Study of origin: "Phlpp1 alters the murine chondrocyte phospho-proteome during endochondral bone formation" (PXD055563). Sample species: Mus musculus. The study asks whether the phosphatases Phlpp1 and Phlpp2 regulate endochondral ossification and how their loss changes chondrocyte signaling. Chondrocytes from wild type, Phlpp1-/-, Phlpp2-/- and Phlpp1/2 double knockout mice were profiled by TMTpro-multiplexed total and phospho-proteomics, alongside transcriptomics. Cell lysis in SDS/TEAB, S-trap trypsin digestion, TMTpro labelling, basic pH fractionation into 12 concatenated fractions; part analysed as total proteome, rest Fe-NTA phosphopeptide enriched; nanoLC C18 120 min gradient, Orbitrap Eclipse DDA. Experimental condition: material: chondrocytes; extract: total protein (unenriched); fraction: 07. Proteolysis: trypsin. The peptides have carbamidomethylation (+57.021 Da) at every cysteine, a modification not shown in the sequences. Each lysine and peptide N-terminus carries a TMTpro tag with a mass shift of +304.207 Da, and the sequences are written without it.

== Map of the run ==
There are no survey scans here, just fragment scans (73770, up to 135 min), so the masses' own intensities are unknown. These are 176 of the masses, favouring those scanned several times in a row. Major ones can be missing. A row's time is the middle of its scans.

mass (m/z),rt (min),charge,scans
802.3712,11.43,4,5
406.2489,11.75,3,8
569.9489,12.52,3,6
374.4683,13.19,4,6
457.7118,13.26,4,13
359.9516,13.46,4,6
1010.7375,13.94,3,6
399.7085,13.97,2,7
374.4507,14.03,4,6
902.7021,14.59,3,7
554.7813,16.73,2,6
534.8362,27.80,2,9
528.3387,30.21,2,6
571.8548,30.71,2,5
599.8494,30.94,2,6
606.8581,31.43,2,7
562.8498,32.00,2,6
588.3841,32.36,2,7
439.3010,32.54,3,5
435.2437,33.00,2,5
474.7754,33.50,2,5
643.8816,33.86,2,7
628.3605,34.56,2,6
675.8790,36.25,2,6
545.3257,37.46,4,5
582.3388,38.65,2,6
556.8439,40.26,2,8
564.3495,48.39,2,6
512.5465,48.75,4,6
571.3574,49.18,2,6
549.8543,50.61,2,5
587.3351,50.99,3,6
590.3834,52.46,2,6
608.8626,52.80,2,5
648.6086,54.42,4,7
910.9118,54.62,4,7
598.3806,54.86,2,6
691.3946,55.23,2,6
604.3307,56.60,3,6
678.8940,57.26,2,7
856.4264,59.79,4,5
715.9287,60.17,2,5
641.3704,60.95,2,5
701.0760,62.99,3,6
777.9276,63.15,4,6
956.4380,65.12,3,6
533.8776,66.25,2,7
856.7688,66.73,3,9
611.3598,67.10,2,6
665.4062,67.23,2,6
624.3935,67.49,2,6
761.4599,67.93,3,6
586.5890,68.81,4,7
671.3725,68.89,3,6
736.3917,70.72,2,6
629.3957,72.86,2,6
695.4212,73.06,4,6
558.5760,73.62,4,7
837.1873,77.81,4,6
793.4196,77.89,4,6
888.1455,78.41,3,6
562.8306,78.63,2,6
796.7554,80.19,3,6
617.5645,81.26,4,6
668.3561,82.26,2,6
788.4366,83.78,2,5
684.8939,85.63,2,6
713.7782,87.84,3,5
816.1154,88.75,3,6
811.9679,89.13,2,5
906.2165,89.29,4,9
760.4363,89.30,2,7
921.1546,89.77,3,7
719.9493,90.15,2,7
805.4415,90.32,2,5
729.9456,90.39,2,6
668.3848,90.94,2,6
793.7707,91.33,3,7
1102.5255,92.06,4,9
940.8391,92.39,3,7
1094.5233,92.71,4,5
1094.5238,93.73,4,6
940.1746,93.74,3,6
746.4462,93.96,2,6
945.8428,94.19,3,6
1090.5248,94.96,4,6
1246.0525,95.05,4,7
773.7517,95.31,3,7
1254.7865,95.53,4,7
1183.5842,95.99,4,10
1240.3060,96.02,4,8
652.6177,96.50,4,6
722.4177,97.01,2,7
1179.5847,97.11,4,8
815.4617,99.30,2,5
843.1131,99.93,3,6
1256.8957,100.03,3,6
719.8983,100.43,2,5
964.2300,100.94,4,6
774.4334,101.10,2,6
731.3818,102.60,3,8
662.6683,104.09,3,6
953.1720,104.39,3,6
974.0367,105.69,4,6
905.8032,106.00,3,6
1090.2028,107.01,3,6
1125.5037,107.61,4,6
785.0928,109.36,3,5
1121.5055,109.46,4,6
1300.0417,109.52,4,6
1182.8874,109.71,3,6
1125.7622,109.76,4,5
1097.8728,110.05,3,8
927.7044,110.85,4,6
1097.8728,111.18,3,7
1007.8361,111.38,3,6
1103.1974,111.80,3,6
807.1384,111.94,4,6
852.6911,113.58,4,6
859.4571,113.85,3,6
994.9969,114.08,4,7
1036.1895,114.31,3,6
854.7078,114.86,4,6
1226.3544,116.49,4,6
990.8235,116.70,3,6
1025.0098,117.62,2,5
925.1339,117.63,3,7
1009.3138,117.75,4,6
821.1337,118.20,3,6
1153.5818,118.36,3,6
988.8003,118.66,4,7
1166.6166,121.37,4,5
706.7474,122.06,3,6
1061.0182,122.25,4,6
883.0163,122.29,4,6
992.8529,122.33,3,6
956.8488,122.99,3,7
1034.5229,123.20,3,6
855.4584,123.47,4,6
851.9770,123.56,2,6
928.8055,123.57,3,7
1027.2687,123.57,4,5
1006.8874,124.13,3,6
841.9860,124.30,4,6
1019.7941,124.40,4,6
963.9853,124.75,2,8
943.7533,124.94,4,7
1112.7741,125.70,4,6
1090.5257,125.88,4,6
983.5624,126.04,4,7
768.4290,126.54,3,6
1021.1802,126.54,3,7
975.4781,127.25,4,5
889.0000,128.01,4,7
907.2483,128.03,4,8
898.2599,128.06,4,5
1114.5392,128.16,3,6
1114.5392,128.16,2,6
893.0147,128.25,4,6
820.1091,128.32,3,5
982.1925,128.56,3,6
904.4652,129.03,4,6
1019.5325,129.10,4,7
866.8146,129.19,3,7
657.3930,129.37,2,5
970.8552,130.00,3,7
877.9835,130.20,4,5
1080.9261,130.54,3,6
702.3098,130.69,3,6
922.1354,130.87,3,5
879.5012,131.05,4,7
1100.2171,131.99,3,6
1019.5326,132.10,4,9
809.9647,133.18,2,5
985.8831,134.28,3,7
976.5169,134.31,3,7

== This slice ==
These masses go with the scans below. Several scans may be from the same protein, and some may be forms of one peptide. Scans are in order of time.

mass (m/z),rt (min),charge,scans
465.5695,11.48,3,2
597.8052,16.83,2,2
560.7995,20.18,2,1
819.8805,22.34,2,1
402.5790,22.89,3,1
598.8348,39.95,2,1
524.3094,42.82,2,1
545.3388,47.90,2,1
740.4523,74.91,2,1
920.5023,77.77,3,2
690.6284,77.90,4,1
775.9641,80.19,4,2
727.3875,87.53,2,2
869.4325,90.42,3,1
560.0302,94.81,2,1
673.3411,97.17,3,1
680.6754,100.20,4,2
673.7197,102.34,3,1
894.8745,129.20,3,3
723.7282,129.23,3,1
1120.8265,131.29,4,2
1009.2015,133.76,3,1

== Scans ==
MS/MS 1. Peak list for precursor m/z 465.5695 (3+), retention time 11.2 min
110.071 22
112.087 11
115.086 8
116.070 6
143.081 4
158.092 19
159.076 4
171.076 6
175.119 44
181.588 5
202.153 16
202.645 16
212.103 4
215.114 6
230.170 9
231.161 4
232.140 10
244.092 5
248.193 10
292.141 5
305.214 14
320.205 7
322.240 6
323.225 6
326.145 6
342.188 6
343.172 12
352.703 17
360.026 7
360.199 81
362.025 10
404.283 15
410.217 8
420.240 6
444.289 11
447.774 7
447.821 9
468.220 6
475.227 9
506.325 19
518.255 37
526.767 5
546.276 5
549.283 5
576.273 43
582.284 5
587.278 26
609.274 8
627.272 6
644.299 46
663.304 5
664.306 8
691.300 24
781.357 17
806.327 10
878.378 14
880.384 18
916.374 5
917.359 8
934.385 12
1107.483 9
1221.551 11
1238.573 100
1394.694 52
Candidates, best first:
1. RQDDTDQGR (confidence 0.99)
Source protein: E3 ubiquitin-protein ligase Praja-2 (Pja2, Q80U04)
Peak annotations: imm(R-NH3) (112.087); y1-NH3 (158.092); y1 (175.119); y2-NH3 (215.114); b1++ (231.161); y2 (232.140); intact tag (305.214); y3-H2O (342.188); y3-NH3 (343.172); b3++ (352.703); y3 (360.199); b4++ (410.217); y4 (475.227); b6++ (518.255); y5 (576.273); b7++ (582.284); y6 (691.300); y7 (806.327); y8-H2O (916.374); y8-NH3 (917.359); y8 (934.385); precursor (1394.694)

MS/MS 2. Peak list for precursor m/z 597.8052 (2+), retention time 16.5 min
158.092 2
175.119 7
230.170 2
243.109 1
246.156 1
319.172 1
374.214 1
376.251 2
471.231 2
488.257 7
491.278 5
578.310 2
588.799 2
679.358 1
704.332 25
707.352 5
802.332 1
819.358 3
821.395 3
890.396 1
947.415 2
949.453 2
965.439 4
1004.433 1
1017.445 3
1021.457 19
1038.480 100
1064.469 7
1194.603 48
Candidates, best first:
1. ADSENQAR (confidence 0.99)
Source protein: Elongation factor-like GTPase 1 (Efl1, Q8C0D5)
Peak annotations: y1-NH3 (158.092); y1 (175.119); y2 (246.156); y3 (374.214); b1 (376.251); y4-NH3 (471.231); y4 (488.257); b2 (491.278); b3 (578.310); precursor-H2O++ (588.799); a4 (679.358); y6 (704.332); b4 (707.352); y7-NH3 (802.332); y7 (819.358); b5 (821.395); b6 (949.453); precursor (1194.603)

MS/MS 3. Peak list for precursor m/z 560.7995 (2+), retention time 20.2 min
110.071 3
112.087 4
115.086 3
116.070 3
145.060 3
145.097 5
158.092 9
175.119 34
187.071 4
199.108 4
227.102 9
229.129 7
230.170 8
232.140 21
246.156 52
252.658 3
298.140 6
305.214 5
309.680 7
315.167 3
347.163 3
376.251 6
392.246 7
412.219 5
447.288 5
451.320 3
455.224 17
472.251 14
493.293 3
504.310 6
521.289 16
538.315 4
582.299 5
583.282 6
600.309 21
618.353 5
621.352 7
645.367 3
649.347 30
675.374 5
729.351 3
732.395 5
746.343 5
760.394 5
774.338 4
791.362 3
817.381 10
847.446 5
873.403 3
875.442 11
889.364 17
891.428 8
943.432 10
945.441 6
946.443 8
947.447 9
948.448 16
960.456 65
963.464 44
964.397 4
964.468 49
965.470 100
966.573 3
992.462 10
Candidates, best first:
1. SEQPEAR (confidence 0.99)
Source protein: Signal-induced proliferation-associated 1-like protein 3 (Sipa1l3, G3X9J0)
Peak annotations: imm(R-NH3) (112.087); y1-NH3 (158.092); y1 (175.119); y2-NH3 (229.129); y2 (246.156); internal PEA (298.140); intact tag (305.214); b1 (392.246); y4-NH3 (455.224); y4 (472.251); a2 (493.293); b2 (521.289); y5-H2O (582.299); y5-NH3 (583.282); y5 (600.309); a3 (621.352); b3 (649.347); y6 (729.351); a5 (847.446); b5 (875.442)

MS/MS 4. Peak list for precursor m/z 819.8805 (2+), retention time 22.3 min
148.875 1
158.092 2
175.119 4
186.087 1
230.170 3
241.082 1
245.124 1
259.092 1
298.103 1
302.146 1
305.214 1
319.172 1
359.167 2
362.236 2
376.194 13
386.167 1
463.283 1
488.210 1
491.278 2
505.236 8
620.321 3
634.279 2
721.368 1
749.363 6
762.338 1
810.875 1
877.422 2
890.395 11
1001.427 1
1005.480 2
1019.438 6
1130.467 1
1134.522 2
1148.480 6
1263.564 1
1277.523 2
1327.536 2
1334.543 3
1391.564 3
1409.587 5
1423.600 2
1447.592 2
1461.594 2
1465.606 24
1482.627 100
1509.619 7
Candidates, best first:
1. GEEEAGQEEGGSR (confidence 0.99)
Source protein: E3 ubiquitin-protein ligase HUWE1 (Huwe1, Q7TMY8)
Peak annotations: y1-NH3 (158.092); y1 (175.119); y2-NH3 (245.124); y3-NH3 (302.146); intact tag (305.214); y3 (319.172); y4-NH3 (359.167); b1 (362.236); y4 (376.194); internal EAGQ (386.167); a2 (463.283); y5-NH3 (488.210); b2 (491.278); y5 (505.236); b3 (620.321); y6 (634.279); a4 (721.368); b4 (749.363); y7 (762.338); precursor-H2O++ (810.875); b6 (877.422); y9 (890.395); y10-H2O (1001.427); b7 (1005.480); y10 (1019.438); y11-H2O (1130.467); b8 (1134.522); y11 (1148.480); b9 (1263.564); y12 (1277.523)

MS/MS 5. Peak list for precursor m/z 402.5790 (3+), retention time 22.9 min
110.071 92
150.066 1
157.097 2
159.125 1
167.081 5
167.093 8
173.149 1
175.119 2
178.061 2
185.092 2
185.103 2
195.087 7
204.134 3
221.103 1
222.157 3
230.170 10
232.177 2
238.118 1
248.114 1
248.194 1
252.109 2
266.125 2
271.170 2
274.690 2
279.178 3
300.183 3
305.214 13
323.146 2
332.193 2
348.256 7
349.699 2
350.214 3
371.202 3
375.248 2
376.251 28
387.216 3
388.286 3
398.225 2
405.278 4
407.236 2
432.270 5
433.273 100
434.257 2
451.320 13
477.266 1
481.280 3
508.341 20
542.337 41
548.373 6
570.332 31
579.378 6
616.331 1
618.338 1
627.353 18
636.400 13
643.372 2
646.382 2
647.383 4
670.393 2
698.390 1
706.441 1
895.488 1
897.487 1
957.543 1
Candidates, best first:
1. AGHGAGK (confidence 0.99)
Source protein: Prolyl endopeptidase (Prep, Q9QUR6)
Peak annotations: imm(H) (110.071); internal GH-CO (167.093); internal GH (195.087); internal GHG (252.109); internal HGA (266.125); intact tag (305.214); internal GHGA (323.146); a1 (348.256); b5++ (349.699); b1 (376.251); a2 (405.278); b2 (433.273); y1 (451.320); y2 (508.341); a3 (542.337); b3 (570.332); y3 (579.378); b4 (627.353); y4 (636.400); a5 (670.393); b5 (698.390)

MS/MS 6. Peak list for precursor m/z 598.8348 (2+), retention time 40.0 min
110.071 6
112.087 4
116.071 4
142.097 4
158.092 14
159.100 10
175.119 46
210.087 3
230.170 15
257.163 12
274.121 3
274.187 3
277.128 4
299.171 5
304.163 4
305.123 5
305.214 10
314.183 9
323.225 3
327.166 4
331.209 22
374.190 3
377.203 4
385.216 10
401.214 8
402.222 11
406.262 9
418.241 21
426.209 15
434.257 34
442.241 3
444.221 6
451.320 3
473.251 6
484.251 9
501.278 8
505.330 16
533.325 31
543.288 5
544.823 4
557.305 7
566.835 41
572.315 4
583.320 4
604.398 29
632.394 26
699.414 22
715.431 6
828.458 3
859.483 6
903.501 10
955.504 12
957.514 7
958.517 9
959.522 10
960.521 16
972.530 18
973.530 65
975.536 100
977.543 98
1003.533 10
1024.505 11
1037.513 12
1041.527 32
Candidates, best first:
1. EVVM(+15.99)SGVR (confidence 0.99)
Source protein: Lysyl oxidase homolog 4 (Loxl4, Q924C6) (or a close relative)
Peak annotations: imm(R-NH3) (112.087); y1-NH3 (158.092); y1 (175.119); y2-NH3 (257.163); y2 (274.187); intact tag (305.214); y3-NH3 (314.183); y3 (331.209); y4-NH3 (401.214); a1 (406.262); y4 (418.241); b1 (434.257); y5-CH4SO (501.278); a2 (505.330); b2 (533.325); precursor-CH4SO++ (566.835); a3 (604.398); b3 (632.394); y7-CH4SO (699.414); b4-CH4SO (715.431); b6-CH4SO (859.483)

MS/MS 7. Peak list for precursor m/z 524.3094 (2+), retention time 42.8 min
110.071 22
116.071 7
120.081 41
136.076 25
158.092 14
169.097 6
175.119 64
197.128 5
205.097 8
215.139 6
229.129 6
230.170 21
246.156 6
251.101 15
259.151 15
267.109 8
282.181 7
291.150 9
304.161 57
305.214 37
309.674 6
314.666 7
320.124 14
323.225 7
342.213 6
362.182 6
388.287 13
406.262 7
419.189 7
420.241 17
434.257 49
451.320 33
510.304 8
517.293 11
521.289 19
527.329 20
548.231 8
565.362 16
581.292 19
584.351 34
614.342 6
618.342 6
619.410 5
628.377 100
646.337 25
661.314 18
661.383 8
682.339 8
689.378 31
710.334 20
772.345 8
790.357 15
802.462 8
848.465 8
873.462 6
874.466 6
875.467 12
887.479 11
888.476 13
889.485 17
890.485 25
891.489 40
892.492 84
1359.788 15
Candidates, best first:
1. DTPALAR (confidence 0.99)
Source protein: E3 ubiquitin-protein ligase HUWE1 (Huwe1, Q7TMY8)
Peak annotations: y1-NH3 (158.092); y1 (175.119); y2-NH3 (229.129); y2 (246.156); internal PAL (282.181); intact tag (305.214); y3-NH3 (342.213); b1 (420.241); y5-NH3 (510.304); b2 (521.289); y5 (527.329); b3 (618.342); y6 (628.377); a4 (661.383); b4 (689.378); b5 (802.462)

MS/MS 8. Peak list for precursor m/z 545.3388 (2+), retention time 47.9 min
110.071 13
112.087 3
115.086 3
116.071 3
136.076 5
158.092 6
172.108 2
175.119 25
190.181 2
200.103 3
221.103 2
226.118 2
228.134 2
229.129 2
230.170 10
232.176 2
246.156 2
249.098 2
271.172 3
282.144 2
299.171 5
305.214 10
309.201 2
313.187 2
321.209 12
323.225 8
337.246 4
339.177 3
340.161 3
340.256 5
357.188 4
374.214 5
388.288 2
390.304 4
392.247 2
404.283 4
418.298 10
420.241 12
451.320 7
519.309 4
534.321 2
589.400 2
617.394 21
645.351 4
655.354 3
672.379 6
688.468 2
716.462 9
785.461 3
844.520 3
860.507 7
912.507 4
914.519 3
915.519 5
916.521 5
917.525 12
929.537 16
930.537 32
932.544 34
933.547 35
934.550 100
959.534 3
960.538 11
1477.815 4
Candidates, best first:
1. LQAVQAR (confidence 0.95)
Source protein: E3 ubiquitin-protein ligase HUWE1 (Huwe1, Q7TMY8)
Peak annotations: imm(R-NH3) (112.087); y1-NH3 (158.092); y1 (175.119); y2-NH3 (229.129); y2 (246.156); intact tag (305.214); y3-NH3 (357.188); y3 (374.214); a1 (390.304); b1 (418.298); a3 (589.400); b3 (617.394); y6-NH3 (655.354); y6 (672.379); a4 (688.468); b4 (716.462); b5 (844.520)

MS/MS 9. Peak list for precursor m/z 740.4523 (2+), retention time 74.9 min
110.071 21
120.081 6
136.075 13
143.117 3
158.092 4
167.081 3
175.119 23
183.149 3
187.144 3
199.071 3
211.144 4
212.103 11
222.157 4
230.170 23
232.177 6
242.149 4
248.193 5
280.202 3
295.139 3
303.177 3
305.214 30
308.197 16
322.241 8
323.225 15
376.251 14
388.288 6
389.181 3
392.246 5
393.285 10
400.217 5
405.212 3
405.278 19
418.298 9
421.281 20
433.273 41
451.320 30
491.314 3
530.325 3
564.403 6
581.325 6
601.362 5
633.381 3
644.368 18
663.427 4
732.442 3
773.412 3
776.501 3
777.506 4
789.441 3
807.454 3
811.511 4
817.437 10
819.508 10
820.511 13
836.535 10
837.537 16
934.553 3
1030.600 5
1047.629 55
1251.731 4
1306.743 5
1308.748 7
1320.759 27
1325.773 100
Candidates, best first:
1. QPNPPLILQR (confidence 0.98)
Source protein: E3 ubiquitin-protein ligase HUWE1 (Huwe1, Q7TMY8)
Peak annotations: y1-NH3 (158.092); y1 (175.119); y2 (303.177); intact tag (305.214); internal PPL (308.197); a1 (405.278); internal PPLI (421.281); b1 (433.273); b2 (530.325); b3 (644.368); y7-NH3 (819.508); y7 (836.535); y9-NH3 (1030.600); y9 (1047.629)

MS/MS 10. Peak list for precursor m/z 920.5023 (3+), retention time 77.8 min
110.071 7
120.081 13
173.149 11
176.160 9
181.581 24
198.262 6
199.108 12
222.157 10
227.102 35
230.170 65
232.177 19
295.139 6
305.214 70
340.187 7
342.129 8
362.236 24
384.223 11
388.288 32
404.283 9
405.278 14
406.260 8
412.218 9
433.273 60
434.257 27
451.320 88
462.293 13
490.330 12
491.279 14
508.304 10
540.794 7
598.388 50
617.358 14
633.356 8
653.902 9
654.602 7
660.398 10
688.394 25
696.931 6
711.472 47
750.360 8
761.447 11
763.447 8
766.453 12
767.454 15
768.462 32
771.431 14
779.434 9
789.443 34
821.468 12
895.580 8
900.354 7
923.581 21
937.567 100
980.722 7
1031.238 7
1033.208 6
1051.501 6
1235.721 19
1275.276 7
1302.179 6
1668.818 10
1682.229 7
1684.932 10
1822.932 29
Candidates, best first:
1. EGKPTNVEEDDPELFK (confidence 0.99)
Source protein: DnaJ homolog subfamily C member 8 (Dnajc8, Q6NZB0)
Peak annotations: imm(F) (120.081); intact tag (305.214); internal PEL (340.187); internal DPE (342.129); a1 (406.260); internal PTNV (412.218); b1 (434.257); y1 (451.320); b3++ (462.293); b2 (491.279); y2 (598.388); y3 (711.472); a3 (895.580); b3 (923.581); y5 (937.567); b6 (1235.721); b11 (1822.932)

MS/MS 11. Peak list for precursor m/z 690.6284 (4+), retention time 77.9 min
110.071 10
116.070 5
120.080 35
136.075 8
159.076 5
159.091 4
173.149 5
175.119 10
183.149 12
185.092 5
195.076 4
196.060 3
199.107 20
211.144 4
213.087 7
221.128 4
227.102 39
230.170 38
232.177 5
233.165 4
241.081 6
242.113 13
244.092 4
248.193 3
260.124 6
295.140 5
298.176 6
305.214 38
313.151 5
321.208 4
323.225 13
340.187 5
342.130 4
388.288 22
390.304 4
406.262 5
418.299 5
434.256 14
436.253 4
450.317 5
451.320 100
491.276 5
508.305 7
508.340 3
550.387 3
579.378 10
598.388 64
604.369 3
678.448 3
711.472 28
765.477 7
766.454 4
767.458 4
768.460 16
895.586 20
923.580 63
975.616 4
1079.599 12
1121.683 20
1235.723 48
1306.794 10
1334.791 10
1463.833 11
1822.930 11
The same neutral mass as scan 10, in a different charge state and at about the same time. Recurring here: scan 10's b1, b2, b3, b6, b11, y1, y2 and y3.
Candidates, best first:
1. EGKPTNVEEDDPELFK (confidence 0.99)
Source protein: DnaJ homolog subfamily C member 8 (Dnajc8, Q6NZB0)
Peak annotations: imm(F) (120.080); internal DP-CO (185.092); internal PT (199.107); internal DP (213.087); internal PE (227.102); internal PTN-H2O (295.140); intact tag (305.214); internal PTN (313.151); internal PEL (340.187); internal DPE (342.130); a1 (406.262); b1 (434.256); y1 (451.320); b2 (491.276); y2 (598.388); y3 (711.472); a3 (895.586); b3 (923.580); b5 (1121.683); b6 (1235.723); a7 (1306.794); b7 (1334.791); b8 (1463.833); b11 (1822.930)

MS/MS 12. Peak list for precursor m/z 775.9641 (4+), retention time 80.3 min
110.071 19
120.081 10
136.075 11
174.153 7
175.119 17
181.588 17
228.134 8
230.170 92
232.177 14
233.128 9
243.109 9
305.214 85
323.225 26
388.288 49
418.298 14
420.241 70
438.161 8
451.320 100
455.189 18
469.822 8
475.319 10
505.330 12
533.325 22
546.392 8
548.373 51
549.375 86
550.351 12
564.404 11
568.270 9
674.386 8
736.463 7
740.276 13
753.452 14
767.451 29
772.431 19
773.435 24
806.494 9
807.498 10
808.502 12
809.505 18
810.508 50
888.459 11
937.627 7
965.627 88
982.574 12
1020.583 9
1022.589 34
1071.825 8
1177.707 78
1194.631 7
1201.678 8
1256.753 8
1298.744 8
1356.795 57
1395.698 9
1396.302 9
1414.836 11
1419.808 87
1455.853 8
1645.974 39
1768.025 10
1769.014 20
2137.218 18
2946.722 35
Candidates, best first:
1. DLKPN(+0.98)GANILVTEENKK (confidence 0.90)
Source protein: E3 ubiquitin-protein ligase HUWE1 (Huwe1, Q7TMY8)
Peak annotations: internal GAN (243.109); intact tag (305.214); b1 (420.241); y1 (451.320); internal PN(+0.98)GAN (455.189); a2 (505.330); b2 (533.325); internal PN(+0.98)GANI (568.270); a3 (937.627); b3 (965.627); b5 (1177.707); y6 (1356.795); b8 (1419.808); y7 (1455.853); b10 (1645.974)

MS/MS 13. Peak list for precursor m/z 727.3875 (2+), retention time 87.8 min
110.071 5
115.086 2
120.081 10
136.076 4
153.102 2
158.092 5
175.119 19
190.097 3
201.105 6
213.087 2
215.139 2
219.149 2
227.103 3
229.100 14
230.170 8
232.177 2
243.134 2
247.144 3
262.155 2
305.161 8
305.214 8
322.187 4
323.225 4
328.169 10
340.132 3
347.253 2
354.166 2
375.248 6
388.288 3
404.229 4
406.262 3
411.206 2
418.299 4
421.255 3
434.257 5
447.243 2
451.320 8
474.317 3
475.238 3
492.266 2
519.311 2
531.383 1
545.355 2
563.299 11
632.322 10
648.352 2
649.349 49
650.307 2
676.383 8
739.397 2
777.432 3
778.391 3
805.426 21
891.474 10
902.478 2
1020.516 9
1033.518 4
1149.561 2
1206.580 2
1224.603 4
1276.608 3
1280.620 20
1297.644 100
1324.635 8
Candidates, best first:
1. EELEPMVFR (confidence 0.99)
Source protein: Prolyl endopeptidase (Prep, Q9QUR6)
Peak annotations: imm(F) (120.081); y1-NH3 (158.092); y1 (175.119); internal PM-CO (201.105); internal EL-CO (215.139); internal VF-CO (219.149); internal EP (227.103); internal PM (229.100); internal EL (243.134); internal VF (247.144); y2-NH3 (305.161); intact tag (305.214); y2 (322.187); internal PMV (328.169); y3-NH3 (404.229); a1 (406.262); y3 (421.255); b1 (434.257); internal PMVF (475.238); b2 (563.299); y5-NH3 (632.322); y5 (649.349); b3 (676.383); a4 (777.432); y6 (778.391); b4 (805.426); y7 (891.474); b5 (902.478); y8 (1020.516); b6 (1033.518)

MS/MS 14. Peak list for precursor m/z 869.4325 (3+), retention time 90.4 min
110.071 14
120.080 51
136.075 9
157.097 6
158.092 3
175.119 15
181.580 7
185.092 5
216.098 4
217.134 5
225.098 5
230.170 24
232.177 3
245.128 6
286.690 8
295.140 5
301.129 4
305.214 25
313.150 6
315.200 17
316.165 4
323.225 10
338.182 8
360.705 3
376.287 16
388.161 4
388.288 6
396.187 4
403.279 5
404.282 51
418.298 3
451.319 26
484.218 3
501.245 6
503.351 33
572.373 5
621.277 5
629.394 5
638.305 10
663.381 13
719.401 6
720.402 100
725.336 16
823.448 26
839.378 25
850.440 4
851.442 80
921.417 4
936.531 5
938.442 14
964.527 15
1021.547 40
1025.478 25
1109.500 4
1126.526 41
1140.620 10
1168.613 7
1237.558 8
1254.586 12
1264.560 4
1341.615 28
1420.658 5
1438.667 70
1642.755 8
Candidates, best first:
1. VVCGMLGFPSQTSVNSHYYR (confidence 0.99)
Source protein: Lysyl oxidase homolog 4 (Loxl4, Q924C6)
Peak annotations: imm(H) (110.071); imm(F) (120.080); imm(Y) (136.075); internal PS-CO (157.097); y1-NH3 (158.092); y1 (175.119); internal PS (185.092); internal SQ (216.098); internal FP-CO (217.134); internal SH (225.098); internal FP (245.128); internal PSQ-H2O (295.140); internal HY (301.129); intact tag (305.214); internal PSQ (313.150); y2 (338.182); a1 (376.287); internal SHY (388.161); b1 (404.282); y3-NH3 (484.218); y3 (501.245); b2 (503.351); y4-NH3 (621.277); y4 (638.305); b3 (663.381); b4 (720.402); y5 (725.336); a5 (823.448); y6 (839.378); b5 (851.442); y7-NH3 (921.417); a6 (936.531); y7 (938.442); b6 (964.527); b7 (1021.547); y8 (1025.478); y9-NH3 (1109.500); y9 (1126.526); a8 (1140.620); b8 (1168.613); y10-NH3 (1237.558); y10 (1254.586); y11 (1341.615); y12-H2O (1420.658); y12 (1438.667); y14 (1642.755)

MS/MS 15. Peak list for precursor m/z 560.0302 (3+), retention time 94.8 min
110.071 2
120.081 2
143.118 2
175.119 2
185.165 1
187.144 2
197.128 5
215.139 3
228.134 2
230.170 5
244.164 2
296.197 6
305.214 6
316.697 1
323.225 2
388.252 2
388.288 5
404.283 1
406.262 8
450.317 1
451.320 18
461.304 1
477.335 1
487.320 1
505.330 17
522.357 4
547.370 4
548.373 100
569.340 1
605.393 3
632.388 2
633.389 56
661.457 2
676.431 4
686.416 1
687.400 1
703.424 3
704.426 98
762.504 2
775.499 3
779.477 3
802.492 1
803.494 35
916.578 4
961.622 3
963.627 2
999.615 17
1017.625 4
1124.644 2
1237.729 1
Candidates, best first:
1. TVQAVLTIPK (confidence 0.99)
Source protein: Pigment epithelium-derived factor (SERPINF1, Q95121, Bos taurus), a common contaminant
Peak annotations: internal LT-CO (187.144); internal LT-H2O (197.128); internal LT (215.139); internal VQ (228.134); intact tag (305.214); b1 (406.262); y1 (451.320); a2 (477.335); b2-H2O (487.320); b2 (505.330); y2 (548.373); a3 (605.393); b3 (633.389); y3 (661.457); a4 (676.431); b4-H2O (686.416); b4-NH3 (687.400); b4 (704.426); y4 (762.504); a5 (775.499); b5 (803.494); b6 (916.578); b7-H2O (999.615); b7 (1017.625)

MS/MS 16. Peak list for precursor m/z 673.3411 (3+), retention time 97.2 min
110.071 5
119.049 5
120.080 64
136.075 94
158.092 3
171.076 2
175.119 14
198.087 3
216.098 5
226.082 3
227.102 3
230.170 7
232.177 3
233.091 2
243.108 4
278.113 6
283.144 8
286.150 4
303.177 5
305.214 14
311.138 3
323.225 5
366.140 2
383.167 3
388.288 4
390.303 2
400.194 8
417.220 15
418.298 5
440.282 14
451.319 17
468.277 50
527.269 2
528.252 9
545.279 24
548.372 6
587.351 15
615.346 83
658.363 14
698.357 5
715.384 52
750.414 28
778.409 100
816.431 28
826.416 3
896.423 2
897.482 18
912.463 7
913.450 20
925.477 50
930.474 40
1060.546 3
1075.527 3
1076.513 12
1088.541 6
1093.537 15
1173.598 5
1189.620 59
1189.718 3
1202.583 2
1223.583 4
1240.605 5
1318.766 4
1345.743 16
Candidates, best first:
1. YFYFYNTGLQNQR (confidence 0.99)
Source protein: Prolyl endopeptidase (Prep, Q9QUR6)
Peak annotations: imm(F) (120.080); imm(Y) (136.075); y1-NH3 (158.092); y1 (175.119); internal NT-H2O (198.087); internal NT (216.098); internal QN (243.108); internal YN (278.113); internal FY-CO (283.144); y2-NH3 (286.150); y2 (303.177); intact tag (305.214); internal FY (311.138); y3-NH3 (400.194); y3 (417.220); a1 (440.282); b1 (468.277); y4-H2O (527.269); y4-NH3 (528.252); y4 (545.279); a2 (587.351); b2 (615.346); y5 (658.363); y6-NH3 (698.357); y6 (715.384); a3 (750.414); b3 (778.409); y7 (816.431); a4 (897.482); y8-H2O (912.463); y8-NH3 (913.450); b4 (925.477); y8 (930.474); a5 (1060.546); y9-H2O (1075.527); y9-NH3 (1076.513); b5 (1088.541); y9 (1093.537); b6 (1202.583); y10-NH3 (1223.583); y10 (1240.605)

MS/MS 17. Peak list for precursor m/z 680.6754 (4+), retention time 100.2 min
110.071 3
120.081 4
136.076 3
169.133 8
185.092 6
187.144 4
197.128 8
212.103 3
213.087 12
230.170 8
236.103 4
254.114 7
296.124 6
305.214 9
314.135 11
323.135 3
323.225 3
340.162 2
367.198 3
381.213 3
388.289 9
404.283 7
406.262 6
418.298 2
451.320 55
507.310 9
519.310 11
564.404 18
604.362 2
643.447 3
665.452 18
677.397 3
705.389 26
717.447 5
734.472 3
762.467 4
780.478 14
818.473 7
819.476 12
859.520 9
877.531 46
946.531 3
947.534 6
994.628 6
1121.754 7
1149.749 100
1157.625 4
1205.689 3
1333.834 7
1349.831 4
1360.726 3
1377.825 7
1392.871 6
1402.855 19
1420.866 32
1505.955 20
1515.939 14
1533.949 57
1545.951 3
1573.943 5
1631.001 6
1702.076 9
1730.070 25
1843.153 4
Candidates, best first:
1. TTPLKPSSLPVIPDTIK (confidence 0.99)
Source protein: E3 ubiquitin-protein ligase HUWE1 (Huwe1, Q7TMY8)
Peak annotations: internal PV-CO (169.133); internal PS (185.092); internal PV (197.128); internal PD (213.087); internal PDT-H2O (296.124); intact tag (305.214); internal PDT (314.135); b1 (406.262); y1 (451.320); b2 (507.310); y2 (564.404); b3 (604.362); internal PLK (643.447); y3 (665.452); b4 (717.447); y4-H2O (762.467); y4 (780.478); y5-H2O (859.520); y5 (877.531); a5 (1121.754); b5 (1149.749); b7 (1333.834); a8 (1392.871); b8-H2O (1402.855); b8 (1420.866); a9 (1505.955); b9-H2O (1515.939); b9 (1533.949); b10 (1631.001); a11 (1702.076); b11 (1730.070); b12 (1843.153)

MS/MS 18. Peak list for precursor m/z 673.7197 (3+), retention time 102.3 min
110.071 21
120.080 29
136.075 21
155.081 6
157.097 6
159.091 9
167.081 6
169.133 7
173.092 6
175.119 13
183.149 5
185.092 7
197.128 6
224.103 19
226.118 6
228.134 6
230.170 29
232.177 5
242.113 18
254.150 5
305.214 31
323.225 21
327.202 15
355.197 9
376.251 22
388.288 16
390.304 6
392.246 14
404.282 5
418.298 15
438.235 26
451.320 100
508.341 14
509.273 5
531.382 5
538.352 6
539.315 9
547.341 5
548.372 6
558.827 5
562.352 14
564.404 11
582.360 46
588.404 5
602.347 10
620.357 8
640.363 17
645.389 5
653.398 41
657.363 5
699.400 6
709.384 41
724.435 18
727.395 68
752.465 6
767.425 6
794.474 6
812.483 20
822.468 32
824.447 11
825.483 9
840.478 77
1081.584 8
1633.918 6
Candidates, best first:
1. SFTSIPSGLTAAMK (confidence 0.99)
Source protein: Toll-like receptor 2 (Tlr2, Q9QUN7)
Peak annotations: imm(F) (120.080); internal TA-H2O (155.081); internal PS-CO (157.097); internal PS-H2O (167.081); internal TA (173.092); internal PS (185.092); internal PSG-H2O (224.103); internal PSG (242.113); intact tag (305.214); y3++ (327.202); internal IPSG (355.197); b1 (392.246); y1 (451.320); b2 (539.315); y2 (582.360); b3 (640.363); y3 (653.398); a4 (699.400); b4-H2O (709.384); y4 (724.435); b4 (727.395); a5 (812.483); b5-H2O (822.468); y5 (825.483); b5 (840.478); b8 (1081.584)

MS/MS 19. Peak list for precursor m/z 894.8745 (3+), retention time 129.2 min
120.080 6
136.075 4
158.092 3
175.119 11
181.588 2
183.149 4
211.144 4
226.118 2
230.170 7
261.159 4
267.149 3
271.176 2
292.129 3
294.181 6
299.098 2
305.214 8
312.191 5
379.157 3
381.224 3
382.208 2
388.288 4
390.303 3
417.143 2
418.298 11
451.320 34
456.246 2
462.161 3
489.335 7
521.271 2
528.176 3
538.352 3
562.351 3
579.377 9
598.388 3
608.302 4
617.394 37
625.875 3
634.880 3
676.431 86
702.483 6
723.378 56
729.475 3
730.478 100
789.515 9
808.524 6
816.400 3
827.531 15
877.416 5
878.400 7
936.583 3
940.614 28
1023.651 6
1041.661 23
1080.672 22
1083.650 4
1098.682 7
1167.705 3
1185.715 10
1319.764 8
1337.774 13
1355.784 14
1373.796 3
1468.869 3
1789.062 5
Candidates, best first:
1. IAQLPLTGSTSIIFFLPQK (confidence 0.99)
Source protein: Pigment epithelium-derived factor (SERPINF1, Q95121, Bos taurus), a common contaminant
Peak annotations: imm(F) (120.080); internal LP-CO (183.149); internal LP (211.144); internal PQ (226.118); internal IF (261.159); internal PLT-H2O (294.181); intact tag (305.214); internal PLT (312.191); a1 (390.303); b1 (418.298); y1 (451.320); internal PLTGS (456.246); b2 (489.335); y2-NH3 (562.351); y2 (579.377); b3 (617.394); y3 (676.431); a4 (702.483); b4 (730.478); y4 (789.515); b5 (827.531); y5 (936.583); b6 (940.614); b7-H2O (1023.651); b7 (1041.661); b8-H2O (1080.672); y6 (1083.650); b8 (1098.682); b9-H2O (1167.705); b9 (1185.715); b11-H2O (1355.784); b11 (1373.796); b12-H2O (1468.869)

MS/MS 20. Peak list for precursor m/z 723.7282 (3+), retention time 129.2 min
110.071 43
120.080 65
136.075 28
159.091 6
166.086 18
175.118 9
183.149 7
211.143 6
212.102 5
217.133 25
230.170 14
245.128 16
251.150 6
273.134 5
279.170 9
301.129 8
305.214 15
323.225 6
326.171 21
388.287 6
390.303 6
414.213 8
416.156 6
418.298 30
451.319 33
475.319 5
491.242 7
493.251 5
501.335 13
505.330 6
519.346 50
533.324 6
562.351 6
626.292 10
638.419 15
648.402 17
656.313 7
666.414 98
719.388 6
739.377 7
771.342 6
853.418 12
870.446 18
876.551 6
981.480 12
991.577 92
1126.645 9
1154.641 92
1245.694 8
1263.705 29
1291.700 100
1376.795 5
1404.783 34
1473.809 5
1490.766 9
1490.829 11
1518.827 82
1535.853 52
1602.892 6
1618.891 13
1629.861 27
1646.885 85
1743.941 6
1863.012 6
Candidates, best first:
1. LTFPLDYHLNQPFIF (confidence 0.95)
Source protein: Pigment epithelium-derived factor (SERPINF1, Q95121, Bos taurus), a common contaminant
Peak annotations: imm(H) (110.071); imm(F) (120.080); imm(Y) (136.075); y1 (166.086); internal PL-CO (183.149); internal PL (211.143); internal FP-CO (217.133); internal FP (245.128); internal HL (251.150); internal YH-CO (273.134); y2 (279.170); internal YH (301.129); intact tag (305.214); internal PLD (326.171); a1 (390.303); internal YHL (414.213); internal DYH (416.156); b1 (418.298); internal HLNQ (493.251); b2-H2O (501.335); b2 (519.346); internal PLDYH (626.292); a3 (638.419); b3-H2O (648.402); b3 (666.414); internal PLDYHL (739.377); b5 (876.551); b6 (991.577); a7 (1126.645); b7 (1154.641); a8 (1263.705); b8 (1291.700); a9 (1376.795); b9 (1404.783); a10 (1490.829); b10 (1518.827); a11 (1618.891); b11-NH3 (1629.861); b11 (1646.885); b12 (1743.941)

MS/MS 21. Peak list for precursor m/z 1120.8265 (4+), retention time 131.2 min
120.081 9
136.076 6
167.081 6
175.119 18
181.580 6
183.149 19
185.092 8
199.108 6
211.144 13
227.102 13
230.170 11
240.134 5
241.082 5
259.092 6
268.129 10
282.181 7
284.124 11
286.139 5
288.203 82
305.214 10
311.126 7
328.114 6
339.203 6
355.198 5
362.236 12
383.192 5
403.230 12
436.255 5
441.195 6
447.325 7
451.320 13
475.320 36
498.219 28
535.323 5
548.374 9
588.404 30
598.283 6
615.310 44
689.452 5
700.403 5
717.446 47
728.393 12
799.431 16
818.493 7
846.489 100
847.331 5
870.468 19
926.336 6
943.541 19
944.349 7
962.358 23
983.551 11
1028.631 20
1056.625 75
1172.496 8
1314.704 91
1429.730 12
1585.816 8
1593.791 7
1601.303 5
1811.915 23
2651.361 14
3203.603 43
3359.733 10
Candidates, best first:
1. GILEEPLPSTSSEEEDPLAGISLPEGVDPSFLAALPDDIR (confidence 0.90)
Source protein: E3 ubiquitin-protein ligase HUWE1 (Huwe1, Q7TMY8)
Peak annotations: imm(F) (120.081); internal PS-H2O (167.081); y1 (175.119); internal PL-CO (183.149); internal PS (185.092); internal EP-CO (199.108); internal PL (211.144); internal EP (227.102); internal EE-H2O (241.082); internal EE (259.092); internal PST-H2O (268.129); internal PLA (282.181); internal PEG (284.124); internal PST (286.139); y2 (288.203); intact tag (305.214); internal PDD (328.114); internal PLAG (339.203); b1 (362.236); internal PEGV (383.192); y3 (403.230); internal LPDD (441.195); a2 (447.325); b2 (475.320); internal PEGVD (498.219); b3 (588.404); y5-NH3 (598.283); y5 (615.310); a4 (689.452); b4 (717.446); y6 (728.393); y7 (799.431); a5 (818.493); b5 (846.489); y8 (870.468); b6 (943.541); y9 (983.551); a7 (1028.631); b7 (1056.625); y12 (1314.704); y13 (1429.730); y15 (1585.816); y17 (1811.915); b23-H2O (2651.361)

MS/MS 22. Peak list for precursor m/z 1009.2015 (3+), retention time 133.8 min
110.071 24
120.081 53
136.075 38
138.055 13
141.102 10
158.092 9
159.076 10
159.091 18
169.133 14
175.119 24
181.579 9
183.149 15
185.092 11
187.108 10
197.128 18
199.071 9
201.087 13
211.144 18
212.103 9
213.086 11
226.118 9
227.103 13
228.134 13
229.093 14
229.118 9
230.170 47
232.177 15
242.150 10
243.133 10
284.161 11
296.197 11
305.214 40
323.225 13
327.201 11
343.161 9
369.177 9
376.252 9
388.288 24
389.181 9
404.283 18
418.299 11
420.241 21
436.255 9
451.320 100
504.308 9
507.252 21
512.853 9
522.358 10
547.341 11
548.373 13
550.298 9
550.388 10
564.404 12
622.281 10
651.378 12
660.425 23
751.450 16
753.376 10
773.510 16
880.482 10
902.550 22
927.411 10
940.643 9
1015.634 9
Candidates, best first: no peptide assigned

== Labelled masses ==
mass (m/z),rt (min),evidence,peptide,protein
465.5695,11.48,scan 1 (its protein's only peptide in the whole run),RQDDTDQGR,Pja2 (rests on one peptide)
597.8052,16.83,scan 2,ADSENQAR,Efl1
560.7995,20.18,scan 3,SEQPEAR,Sipa1l3
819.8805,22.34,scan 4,GEEEAGQEEGGSR,Huwe1
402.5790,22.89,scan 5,AGHGAGK,Prep
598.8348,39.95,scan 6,EVVM(+15.99)SGVR,Loxl4 (or a close relative)
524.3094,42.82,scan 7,DTPALAR,Huwe1
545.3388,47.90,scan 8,LQAVQAR,Huwe1
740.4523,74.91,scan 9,QPNPPLILQR,Huwe1
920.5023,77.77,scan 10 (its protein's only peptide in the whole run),EGKPTNVEEDDPELFK,Dnajc8 (rests on one peptide)
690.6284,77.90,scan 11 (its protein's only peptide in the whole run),EGKPTNVEEDDPELFK,Dnajc8 (rests on one peptide)
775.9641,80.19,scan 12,DLKPN(+0.98)GANILVTEENKK,Huwe1
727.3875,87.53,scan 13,EELEPMVFR,Prep
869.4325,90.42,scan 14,VVCGMLGFPSQTSVNSHYYR,Loxl4
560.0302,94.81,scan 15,TVQAVLTIPK,"SERPINF1 of Bos taurus, a contaminant"
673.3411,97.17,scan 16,YFYFYNTGLQNQR,Prep
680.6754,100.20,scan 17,TTPLKPSSLPVIPDTIK,Huwe1
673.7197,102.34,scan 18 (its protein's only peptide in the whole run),SFTSIPSGLTAAMK,Tlr2 (rests on one peptide)
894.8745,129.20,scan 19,IAQLPLTGSTSIIFFLPQK,"SERPINF1 of Bos taurus, a contaminant"
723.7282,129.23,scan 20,LTFPLDYHLNQPFIF,"SERPINF1 of Bos taurus, a contaminant"
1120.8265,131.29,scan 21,GILEEPLPSTSSEEEDPLAGISLPEGVDPSFLAALPDDIR,Huwe1
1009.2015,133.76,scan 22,unknown,-

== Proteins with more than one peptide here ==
- Scans 4, 7, 8, 9, 12, 17 and 21: 7 peptides of E3 ubiquitin-protein ligase HUWE1 (Huwe1, Q7TMY8). These scans cover residues 274-280, 1300-1312, 1927-1943, 2127-2133, 2570-2579, 2942-2981 and 4191-4207 of its 4377 residues.
- Scans 5, 13 and 16: 3 peptides of Prolyl endopeptidase (Prep, Q9QUR6). These scans cover residues 86-98, 415-423 and 678-684 of its 710 residues.
- Scans 6 and 14: 2 peptides of Lysyl oxidase homolog 4 (Loxl4, Q924C6). These scans cover residues 203-222 and 490-497 of its 757 residues. 1 of the peptides could also come from a close relative.
- Scans 15, 19 and 20: 3 peptides of Pigment epithelium-derived factor (SERPINF1, Q95121, Bos taurus), a common contaminant. These scans cover residues 261-279, 305-314 and 380-394 of its 416 residues.